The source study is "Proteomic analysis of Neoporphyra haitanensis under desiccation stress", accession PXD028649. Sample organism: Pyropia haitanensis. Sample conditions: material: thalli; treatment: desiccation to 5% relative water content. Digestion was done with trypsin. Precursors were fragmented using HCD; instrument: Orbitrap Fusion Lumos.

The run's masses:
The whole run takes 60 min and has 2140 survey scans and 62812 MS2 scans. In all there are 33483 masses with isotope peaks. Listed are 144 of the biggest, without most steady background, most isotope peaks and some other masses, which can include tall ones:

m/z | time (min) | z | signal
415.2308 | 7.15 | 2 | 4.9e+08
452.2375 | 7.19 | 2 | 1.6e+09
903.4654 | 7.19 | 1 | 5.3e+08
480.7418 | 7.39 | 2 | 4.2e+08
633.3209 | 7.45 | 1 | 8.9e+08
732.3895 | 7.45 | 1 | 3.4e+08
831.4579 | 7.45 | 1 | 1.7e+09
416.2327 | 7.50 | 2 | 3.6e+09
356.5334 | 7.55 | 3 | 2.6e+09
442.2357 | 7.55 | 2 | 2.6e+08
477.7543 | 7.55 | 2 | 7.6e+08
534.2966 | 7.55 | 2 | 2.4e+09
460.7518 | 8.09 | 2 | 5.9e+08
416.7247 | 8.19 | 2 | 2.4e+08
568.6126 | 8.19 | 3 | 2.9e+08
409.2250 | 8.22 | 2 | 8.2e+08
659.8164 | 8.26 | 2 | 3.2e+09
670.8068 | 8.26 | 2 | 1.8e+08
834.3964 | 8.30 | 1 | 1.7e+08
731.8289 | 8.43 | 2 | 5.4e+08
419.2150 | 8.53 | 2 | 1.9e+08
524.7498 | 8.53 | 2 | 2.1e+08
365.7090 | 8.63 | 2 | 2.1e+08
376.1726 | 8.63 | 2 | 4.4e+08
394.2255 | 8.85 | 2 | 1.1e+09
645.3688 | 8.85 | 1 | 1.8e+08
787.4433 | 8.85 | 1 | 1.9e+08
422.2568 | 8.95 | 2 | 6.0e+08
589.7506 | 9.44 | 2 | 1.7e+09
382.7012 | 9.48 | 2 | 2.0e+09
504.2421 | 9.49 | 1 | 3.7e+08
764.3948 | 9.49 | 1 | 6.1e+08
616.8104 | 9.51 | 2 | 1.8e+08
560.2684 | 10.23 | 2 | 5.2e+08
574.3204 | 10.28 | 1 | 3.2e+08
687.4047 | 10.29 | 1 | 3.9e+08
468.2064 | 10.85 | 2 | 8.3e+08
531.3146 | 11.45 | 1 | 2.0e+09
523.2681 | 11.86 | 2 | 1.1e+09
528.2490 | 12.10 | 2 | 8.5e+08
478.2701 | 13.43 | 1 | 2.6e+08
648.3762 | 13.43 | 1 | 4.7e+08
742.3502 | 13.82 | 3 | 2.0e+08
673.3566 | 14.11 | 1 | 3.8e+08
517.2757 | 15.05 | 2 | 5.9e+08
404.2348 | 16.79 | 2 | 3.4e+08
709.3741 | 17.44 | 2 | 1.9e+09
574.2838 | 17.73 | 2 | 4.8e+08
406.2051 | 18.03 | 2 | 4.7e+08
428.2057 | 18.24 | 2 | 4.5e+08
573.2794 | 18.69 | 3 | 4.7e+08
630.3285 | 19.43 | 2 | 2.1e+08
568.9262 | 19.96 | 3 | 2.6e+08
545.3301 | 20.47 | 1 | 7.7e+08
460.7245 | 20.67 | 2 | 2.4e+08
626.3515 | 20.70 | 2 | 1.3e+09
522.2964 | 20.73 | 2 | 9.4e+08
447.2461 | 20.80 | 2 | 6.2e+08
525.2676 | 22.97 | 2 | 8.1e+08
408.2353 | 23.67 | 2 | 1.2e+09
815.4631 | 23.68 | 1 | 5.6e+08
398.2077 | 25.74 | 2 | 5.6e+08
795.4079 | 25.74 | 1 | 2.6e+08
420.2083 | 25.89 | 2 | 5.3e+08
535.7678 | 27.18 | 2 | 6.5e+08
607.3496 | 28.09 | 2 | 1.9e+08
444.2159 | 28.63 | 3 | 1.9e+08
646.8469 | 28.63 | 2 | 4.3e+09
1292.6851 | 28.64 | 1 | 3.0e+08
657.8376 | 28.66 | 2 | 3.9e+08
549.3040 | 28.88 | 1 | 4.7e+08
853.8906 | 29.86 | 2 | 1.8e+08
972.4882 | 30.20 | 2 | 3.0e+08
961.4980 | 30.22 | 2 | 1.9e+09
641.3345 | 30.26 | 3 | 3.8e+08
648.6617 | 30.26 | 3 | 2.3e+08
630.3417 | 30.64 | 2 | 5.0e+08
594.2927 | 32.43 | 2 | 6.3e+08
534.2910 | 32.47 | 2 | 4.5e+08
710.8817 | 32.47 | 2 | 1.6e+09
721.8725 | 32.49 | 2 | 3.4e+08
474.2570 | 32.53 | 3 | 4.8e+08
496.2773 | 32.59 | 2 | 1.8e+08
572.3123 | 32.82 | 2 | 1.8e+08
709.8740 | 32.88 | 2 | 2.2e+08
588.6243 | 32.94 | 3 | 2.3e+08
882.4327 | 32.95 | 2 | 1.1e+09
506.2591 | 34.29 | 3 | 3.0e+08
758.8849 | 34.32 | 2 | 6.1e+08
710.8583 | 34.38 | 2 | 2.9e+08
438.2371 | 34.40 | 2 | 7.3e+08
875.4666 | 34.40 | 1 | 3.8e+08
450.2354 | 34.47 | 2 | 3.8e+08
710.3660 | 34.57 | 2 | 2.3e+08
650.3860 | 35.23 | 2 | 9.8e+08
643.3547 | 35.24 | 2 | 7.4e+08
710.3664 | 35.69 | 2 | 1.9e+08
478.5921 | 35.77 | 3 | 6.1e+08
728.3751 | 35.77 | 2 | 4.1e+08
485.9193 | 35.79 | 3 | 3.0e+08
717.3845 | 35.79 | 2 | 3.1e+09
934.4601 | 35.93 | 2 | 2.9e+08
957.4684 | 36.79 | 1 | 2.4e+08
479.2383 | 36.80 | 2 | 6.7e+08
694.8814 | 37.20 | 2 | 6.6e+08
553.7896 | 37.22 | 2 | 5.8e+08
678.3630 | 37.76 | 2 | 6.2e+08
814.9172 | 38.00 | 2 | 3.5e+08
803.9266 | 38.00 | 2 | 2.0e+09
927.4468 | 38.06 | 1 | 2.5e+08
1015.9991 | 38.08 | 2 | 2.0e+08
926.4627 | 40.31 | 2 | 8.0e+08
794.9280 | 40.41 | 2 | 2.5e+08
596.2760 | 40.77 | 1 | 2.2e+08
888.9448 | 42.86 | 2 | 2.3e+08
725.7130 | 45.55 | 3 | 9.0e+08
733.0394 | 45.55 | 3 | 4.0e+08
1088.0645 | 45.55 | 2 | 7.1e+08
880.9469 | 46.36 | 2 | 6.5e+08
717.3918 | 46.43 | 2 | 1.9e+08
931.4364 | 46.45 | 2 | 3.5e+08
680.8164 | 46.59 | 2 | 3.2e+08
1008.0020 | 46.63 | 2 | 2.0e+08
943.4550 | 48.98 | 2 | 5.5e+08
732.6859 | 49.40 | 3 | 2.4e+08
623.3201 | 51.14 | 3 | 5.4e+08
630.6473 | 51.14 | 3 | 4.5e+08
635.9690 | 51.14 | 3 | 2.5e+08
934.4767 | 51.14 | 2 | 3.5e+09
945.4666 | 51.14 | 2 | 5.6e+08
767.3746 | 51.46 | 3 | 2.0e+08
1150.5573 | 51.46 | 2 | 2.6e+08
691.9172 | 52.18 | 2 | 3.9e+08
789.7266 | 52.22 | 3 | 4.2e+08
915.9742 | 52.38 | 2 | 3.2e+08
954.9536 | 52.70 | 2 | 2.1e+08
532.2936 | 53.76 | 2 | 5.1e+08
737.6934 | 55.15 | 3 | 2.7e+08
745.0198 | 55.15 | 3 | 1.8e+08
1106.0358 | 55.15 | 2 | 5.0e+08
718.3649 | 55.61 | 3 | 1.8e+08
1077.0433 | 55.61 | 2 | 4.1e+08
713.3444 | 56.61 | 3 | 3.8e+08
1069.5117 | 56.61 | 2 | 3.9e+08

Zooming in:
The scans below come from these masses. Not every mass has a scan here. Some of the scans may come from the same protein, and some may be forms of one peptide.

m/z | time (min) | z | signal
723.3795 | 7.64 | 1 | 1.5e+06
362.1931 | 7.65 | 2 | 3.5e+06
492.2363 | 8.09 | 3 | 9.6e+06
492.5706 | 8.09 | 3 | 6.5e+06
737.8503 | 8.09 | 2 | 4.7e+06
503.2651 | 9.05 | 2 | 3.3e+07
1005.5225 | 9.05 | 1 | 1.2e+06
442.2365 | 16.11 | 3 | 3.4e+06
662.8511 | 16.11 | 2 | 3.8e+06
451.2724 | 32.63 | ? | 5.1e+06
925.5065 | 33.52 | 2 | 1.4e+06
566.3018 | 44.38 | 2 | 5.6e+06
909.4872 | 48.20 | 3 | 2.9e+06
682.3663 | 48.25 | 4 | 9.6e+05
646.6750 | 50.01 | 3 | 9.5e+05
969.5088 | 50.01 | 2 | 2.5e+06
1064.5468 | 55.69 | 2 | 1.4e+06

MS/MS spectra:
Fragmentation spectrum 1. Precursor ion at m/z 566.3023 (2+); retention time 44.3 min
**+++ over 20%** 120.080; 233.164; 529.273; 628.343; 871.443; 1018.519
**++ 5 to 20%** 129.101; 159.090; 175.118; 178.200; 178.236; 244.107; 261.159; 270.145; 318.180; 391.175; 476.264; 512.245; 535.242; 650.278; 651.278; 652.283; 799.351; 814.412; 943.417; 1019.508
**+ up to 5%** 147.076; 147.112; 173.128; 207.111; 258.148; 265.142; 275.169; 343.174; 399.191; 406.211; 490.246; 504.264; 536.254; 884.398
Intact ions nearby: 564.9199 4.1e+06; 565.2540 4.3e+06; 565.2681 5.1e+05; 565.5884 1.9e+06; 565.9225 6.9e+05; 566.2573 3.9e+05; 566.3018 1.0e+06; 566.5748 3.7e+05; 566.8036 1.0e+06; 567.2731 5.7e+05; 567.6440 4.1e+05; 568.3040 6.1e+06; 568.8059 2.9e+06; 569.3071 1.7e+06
Peptide: IFGWVPGAER
Match probability: 0.99
Peak identities: {"y1": 175.12, "y5": 529.27, "y5^2": 265.14, "y6": 628.34, "y7": 814.41, "y8": 871.44, "y9": 1018.52, "b2": 261.16, "b3": 318.18, "b4": 504.26, "y5-NH3": 512.25, "a2": 233.16, "a4": 476.26, "internal GW": 244.11, "internal GWV": 343.17, "internal FGW": 391.18, "internal FGWV": 490.25, "imm. F": 120.08, "imm. W": 159.09}

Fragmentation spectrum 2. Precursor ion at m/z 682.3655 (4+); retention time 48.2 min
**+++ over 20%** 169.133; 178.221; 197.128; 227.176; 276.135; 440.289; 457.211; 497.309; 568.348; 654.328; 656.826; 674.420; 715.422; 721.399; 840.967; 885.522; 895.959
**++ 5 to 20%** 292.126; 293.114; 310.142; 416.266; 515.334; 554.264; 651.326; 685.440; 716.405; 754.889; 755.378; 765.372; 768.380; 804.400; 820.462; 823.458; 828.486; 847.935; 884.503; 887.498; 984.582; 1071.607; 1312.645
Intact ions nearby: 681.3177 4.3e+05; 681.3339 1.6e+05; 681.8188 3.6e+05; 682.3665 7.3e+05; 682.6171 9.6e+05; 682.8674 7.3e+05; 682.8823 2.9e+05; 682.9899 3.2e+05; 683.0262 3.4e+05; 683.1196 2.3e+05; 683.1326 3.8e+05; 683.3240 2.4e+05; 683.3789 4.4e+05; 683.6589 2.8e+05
Peptide: PVPAGTKPTVATGSEDFSVGLFAGPPVK
Match probability: 0.90
Peak identities: {"y4": 440.29, "y5": 497.31, "y6": 568.35, "y7": 715.42, "y8": 828.49, "y9": 885.52, "y10": 984.58, "y11": 1071.61, "b2": 197.13, "b16^2": 754.89, "a2": 169.13, "internal FAG": 276.14}

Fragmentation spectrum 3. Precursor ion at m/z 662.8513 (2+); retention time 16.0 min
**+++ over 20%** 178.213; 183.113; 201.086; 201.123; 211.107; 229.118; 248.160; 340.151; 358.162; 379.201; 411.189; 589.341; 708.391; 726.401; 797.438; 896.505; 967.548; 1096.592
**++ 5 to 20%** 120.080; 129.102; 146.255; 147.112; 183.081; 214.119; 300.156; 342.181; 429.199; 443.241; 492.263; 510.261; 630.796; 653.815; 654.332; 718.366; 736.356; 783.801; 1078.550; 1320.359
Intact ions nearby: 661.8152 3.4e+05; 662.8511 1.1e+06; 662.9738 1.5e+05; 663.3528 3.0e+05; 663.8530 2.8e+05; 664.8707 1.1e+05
Peptide: EVEAVAHPIMTK
Match probability: 0.99
Peak identities: {"y1": 147.11, "y2": 248.16, "y3": 379.20, "y5": 589.34, "y6": 726.40, "y7": 797.44, "y8": 896.51, "y9": 967.55, "y10": 1096.59, "b2": 229.12, "b3": 358.16, "b4": 429.20, "b7": 736.36, "y1-H2O": 129.10, "y6-H2O": 708.39, "b2-H2O": 211.11, "b3-H2O": 340.15, "b4-H2O": 411.19, "b5-H2O": 510.26, "b7-H2O": 718.37, "a2": 201.12, "p-NH3^2": 654.33, "internal EA": 201.09, "internal VEA": 300.16}

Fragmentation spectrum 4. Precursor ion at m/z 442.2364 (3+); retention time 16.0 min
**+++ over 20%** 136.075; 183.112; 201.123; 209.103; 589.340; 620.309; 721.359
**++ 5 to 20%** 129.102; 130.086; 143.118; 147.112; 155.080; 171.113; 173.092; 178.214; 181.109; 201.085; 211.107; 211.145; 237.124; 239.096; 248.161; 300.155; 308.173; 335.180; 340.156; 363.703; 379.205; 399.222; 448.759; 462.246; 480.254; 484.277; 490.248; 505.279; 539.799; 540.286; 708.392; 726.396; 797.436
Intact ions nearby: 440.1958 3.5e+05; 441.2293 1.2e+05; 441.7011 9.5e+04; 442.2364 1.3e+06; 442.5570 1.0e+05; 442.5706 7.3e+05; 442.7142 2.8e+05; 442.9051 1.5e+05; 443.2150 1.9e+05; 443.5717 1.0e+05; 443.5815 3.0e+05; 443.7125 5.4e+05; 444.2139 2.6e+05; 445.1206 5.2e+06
The same neutral mass as scan 3, in a different charge state and at about the same time. Recurring here: scan 3's y1, y2, y3, y5, y6 and y7.
Peptide: EVEAVAHPIMTK
Match probability: 0.99
Peak identities: {"y1": 147.11, "y2": 248.16, "y3": 379.21, "y5": 589.34, "y6": 726.40, "y6^2": 363.70, "y7": 797.44, "y7^2": 399.22, "y8^2": 448.76, "y9^2": 484.28, "y1-H2O": 129.10, "y1-NH3": 130.09, "y6-H2O": 708.39, "y10-H2O^2": 539.80, "y10-NH3^2": 540.29, "b2-H2O": 211.11, "b3-H2O": 340.16, "a2": 201.12, "internal AV-CO": 143.12, "internal AV": 171.11, "internal EA-CO": 173.09, "internal AH-CO": 181.11, "internal EA": 201.09, "internal AH": 209.10, "internal PI": 211.15, "internal VEA": 300.16, "internal VAH": 308.17}

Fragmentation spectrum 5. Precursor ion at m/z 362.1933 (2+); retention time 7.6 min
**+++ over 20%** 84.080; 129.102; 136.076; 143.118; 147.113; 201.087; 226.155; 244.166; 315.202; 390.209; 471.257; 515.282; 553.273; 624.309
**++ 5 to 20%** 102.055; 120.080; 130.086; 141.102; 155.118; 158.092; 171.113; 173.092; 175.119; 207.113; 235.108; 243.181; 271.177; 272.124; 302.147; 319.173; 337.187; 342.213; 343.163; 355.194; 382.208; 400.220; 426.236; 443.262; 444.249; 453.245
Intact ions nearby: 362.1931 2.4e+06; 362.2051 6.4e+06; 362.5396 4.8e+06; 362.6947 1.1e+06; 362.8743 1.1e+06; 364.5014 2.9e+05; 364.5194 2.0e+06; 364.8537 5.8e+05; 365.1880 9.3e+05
Peptide: VAYASGR
Match probability: 0.90
Peak identities: {"y1": 175.12, "y3": 319.17, "y4": 390.21, "y5": 553.27, "y6": 624.31, "b2": 171.11, "y1-NH3": 158.09, "y3-NH3": 302.15, "a2": 143.12, "imm. Y": 136.08}

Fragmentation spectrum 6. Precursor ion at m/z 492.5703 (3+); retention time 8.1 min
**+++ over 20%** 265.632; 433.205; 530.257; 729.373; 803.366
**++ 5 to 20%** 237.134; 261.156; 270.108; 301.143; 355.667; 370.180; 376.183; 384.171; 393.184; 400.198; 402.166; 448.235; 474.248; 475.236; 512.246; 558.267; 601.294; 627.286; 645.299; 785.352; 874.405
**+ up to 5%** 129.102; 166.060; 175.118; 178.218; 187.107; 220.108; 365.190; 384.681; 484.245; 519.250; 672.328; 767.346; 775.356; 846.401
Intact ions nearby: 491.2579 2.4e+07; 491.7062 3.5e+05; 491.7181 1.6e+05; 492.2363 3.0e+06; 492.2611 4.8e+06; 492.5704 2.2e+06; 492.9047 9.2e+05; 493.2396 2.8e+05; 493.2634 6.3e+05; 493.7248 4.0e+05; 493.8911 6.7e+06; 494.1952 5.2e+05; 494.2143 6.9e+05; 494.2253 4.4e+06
Peptide: VHYTGSTGAAPGDGGK with an M+1 precursor
Match probability: 0.99
Peak identities: {"y3": 261.16, "y4": 376.18, "y5": 433.21, "y6": 530.26, "y6^2": 265.63, "y7": 601.29, "y8": 672.33, "b2": 237.13, "b3": 400.20, "b5": 558.27, "b6": 645.30, "b8": 803.37, "b9": 874.41, "y1-H2O": 129.10, "y2-NH3": 187.11, "y6-H2O": 512.25, "b6-H2O": 627.29, "b8-H2O": 785.35, "b8-H2O^2": 393.18, "internal PGD": 270.11}

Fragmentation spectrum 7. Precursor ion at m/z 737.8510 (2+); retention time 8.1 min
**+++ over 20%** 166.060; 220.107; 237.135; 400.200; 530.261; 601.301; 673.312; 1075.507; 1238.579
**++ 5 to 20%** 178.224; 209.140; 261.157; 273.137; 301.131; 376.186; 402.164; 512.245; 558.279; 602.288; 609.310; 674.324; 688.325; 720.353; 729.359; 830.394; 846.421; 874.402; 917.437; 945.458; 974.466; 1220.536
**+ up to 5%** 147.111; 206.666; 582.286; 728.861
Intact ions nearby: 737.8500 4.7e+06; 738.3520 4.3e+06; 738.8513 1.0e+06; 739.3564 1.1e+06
Peptide: VHYTGSTGAAPGDGGK
Match probability: 0.99
Peak identities: {"y1": 147.11, "y3": 261.16, "y4": 376.19, "y6": 530.26, "y7": 601.30, "y9": 729.36, "y10": 830.39, "y11": 917.44, "y12": 974.47, "y13": 1075.51, "y14": 1238.58, "y15^2": 688.33, "b2": 237.14, "b3": 400.20, "b5": 558.28, "b9": 874.40, "b10": 945.46, "y6-H2O": 512.25, "y14-H2O": 1220.54, "a2": 209.14, "a9": 846.42, "p-H2O^2": 728.86, "internal HY-CO": 273.14, "internal HY": 301.13}

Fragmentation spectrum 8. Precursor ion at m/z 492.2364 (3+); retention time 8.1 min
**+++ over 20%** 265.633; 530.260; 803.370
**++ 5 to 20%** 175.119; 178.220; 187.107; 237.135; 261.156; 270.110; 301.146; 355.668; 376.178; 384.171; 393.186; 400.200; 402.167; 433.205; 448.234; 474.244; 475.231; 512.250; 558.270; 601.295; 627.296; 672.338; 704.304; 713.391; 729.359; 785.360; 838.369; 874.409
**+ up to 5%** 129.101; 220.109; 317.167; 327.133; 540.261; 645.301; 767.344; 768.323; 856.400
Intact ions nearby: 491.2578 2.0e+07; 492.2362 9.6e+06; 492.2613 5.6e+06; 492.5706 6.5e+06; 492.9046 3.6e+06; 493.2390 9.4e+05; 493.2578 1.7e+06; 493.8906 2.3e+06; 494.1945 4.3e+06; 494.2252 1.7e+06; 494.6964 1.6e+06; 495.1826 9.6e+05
The same neutral mass as scan 7, in a different charge state and at about the same time. The peaks in common include scan 7's b3, b5, b9, y3, y4, y6, y7 and y9.
Peptide: VHYTGSTGAAPGDGGK
Match probability: 0.99
Peak identities: {"y3": 261.16, "y4": 376.18, "y5": 433.21, "y6": 530.26, "y6^2": 265.63, "y7": 601.30, "y8": 672.34, "y9": 729.36, "b2": 237.14, "b3": 400.20, "b5": 558.27, "b6": 645.30, "b8": 803.37, "b9": 874.41, "y1-H2O": 129.10, "y2-NH3": 187.11, "y6-H2O": 512.25, "b5-H2O": 540.26, "b6-H2O": 627.30, "b8-H2O": 785.36, "b8-H2O^2": 393.19, "b9-H2O": 856.40, "internal PGD": 270.11, "internal PGDG": 327.13}

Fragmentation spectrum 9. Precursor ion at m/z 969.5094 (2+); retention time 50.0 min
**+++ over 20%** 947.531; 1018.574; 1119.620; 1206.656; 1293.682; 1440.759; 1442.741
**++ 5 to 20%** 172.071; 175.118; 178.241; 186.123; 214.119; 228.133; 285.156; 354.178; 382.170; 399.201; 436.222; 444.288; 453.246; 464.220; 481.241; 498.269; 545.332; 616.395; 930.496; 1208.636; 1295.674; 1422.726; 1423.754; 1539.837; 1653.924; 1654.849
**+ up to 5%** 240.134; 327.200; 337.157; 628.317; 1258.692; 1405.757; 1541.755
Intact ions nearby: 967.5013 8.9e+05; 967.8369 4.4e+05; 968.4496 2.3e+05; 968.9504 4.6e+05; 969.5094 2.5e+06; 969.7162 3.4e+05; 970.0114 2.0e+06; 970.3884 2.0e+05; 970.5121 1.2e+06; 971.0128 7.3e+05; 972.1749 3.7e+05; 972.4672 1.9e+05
Peptide: GNLNVFSSTAPYAATGVLR
Match probability: 0.99
Peak identities: {"y1": 175.12, "y4": 444.29, "y5": 545.33, "y9": 947.53, "y10": 1018.57, "y11": 1119.62, "y12": 1206.66, "y13": 1293.68, "y14": 1440.76, "y15": 1539.84, "b2": 172.07, "b3": 285.16, "b4": 399.20, "b5": 498.27, "y9-NH3": 930.50, "y14-H2O": 1422.73, "b4-NH3": 382.17, "b5-NH3": 481.24, "b6-NH3": 628.32, "internal NV-CO": 186.12, "internal NV": 214.12, "internal NL": 228.13}

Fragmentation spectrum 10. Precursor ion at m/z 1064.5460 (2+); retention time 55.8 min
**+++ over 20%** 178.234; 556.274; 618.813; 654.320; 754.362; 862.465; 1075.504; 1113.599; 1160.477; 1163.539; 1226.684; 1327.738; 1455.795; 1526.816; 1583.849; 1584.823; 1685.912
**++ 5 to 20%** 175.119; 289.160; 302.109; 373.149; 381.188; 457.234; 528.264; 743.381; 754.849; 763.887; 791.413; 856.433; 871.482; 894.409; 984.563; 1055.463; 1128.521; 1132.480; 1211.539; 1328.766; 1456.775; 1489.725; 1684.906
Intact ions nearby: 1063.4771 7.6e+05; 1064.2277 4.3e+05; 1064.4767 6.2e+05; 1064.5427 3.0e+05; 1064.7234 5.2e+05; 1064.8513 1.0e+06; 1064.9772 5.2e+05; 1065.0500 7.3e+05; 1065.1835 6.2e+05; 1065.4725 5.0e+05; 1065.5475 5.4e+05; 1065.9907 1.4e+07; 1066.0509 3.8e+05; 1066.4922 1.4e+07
Peptide: no peptide assigned

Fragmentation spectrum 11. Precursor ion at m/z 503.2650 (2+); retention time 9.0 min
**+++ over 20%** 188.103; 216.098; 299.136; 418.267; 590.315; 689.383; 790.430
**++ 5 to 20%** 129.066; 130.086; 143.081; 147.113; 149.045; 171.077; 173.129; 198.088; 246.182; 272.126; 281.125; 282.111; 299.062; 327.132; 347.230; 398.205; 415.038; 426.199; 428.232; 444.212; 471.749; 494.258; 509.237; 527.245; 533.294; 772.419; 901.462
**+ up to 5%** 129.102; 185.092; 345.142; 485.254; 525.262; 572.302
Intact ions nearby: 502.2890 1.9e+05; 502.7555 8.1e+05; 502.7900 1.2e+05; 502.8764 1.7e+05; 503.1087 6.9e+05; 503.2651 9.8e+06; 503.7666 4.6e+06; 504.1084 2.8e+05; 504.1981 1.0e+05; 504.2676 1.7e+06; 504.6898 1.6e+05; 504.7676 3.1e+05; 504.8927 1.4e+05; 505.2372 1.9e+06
Peptide: NTTVGDATVK
Match probability: 0.99
Peak identities: {"y1": 147.11, "y2": 246.18, "y3": 347.23, "y4": 418.27, "y5": 533.29, "y6": 590.32, "y7": 689.38, "y8": 790.43, "b2": 216.10, "y1-H2O": 129.10, "y1-NH3": 130.09, "y6-H2O": 572.30, "y8-H2O": 772.42, "b2-H2O": 198.09, "b3-H2O": 299.14, "b4-H2O": 398.21, "a2": 188.10, "p-H2O^2": 494.26, "internal VGD": 272.13, "internal GDAT": 345.14}

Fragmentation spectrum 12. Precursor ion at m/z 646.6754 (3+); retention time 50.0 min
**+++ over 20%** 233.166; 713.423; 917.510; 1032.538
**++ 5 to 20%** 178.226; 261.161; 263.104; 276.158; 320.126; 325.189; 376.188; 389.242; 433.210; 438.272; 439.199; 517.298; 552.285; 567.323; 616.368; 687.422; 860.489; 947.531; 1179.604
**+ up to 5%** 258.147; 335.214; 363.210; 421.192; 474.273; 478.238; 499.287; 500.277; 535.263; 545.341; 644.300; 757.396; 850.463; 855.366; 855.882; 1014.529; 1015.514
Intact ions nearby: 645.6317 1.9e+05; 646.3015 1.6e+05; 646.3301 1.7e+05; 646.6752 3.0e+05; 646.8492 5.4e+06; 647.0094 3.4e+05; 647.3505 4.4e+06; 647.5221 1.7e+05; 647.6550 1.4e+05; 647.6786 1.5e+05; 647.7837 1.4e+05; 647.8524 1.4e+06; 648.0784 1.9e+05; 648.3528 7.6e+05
Peptide: GNLNVFSSTAPYAATGVLR
Match probability: 0.90
Peak identities: {"y5": 545.34, "y6": 616.37, "y7": 687.42, "y8": 850.46, "y9": 947.53, "y9^2": 474.27}

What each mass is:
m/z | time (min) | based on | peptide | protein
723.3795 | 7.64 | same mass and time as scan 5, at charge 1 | VAYASGR | Uncharacterized protein (A0ACC3BWL1)
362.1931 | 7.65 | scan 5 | VAYASGR | Uncharacterized protein (A0ACC3BWL1)
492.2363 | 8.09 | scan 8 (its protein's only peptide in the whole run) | VHYTGSTGAAPGDGGK | Uncharacterized protein (A0ACC3C331) (rests on one peptide)
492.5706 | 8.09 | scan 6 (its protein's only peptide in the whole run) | VHYTGSTGAAPGDGGK with an M+1 precursor | Uncharacterized protein (A0ACC3C331) (rests on one peptide)
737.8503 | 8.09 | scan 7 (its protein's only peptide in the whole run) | VHYTGSTGAAPGDGGK | Uncharacterized protein (A0ACC3C331) (rests on one peptide)
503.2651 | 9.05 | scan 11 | NTTVGDATVK | Uncharacterized protein (A0ACC3BQT9)
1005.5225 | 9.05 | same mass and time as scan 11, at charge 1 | NTTVGDATVK | Uncharacterized protein (A0ACC3BQT9)
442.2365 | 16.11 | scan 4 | EVEAVAHPIMTK | Uncharacterized protein (A0ACC3BQT9)
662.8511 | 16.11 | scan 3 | EVEAVAHPIMTK | Uncharacterized protein (A0ACC3BQT9)
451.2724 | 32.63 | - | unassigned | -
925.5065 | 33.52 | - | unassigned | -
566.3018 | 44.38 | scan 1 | IFGWVPGAER | Uncharacterized protein (A0ACC3CE24)
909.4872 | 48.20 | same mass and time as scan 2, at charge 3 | PVPAGTKPTVATGSEDFSVGLFAGPPVK | Uncharacterized protein (A0ACC3BWL1)
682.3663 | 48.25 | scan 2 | PVPAGTKPTVATGSEDFSVGLFAGPPVK | Uncharacterized protein (A0ACC3BWL1)
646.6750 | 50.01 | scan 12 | GNLNVFSSTAPYAATGVLR | Uncharacterized protein (A0ACC3BWL1)
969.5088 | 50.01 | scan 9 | GNLNVFSSTAPYAATGVLR | Uncharacterized protein (A0ACC3BWL1)
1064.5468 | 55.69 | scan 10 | unassigned | -

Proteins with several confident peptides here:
- Scans 2, 5, 9 and 12: 3 peptides of Uncharacterized protein (I4F81_004665, A0ACC3BWL1, Pyropia yezoensis). These scans cover residues 59-65, 182-209 and 330-348 of its 650 residues.
- Scans 3, 4 and 11: 2 peptides of Uncharacterized protein (I4F81_002479, A0ACC3BQT9, Pyropia yezoensis). These scans cover residues 562-571 and 610-621 of its 663 residues.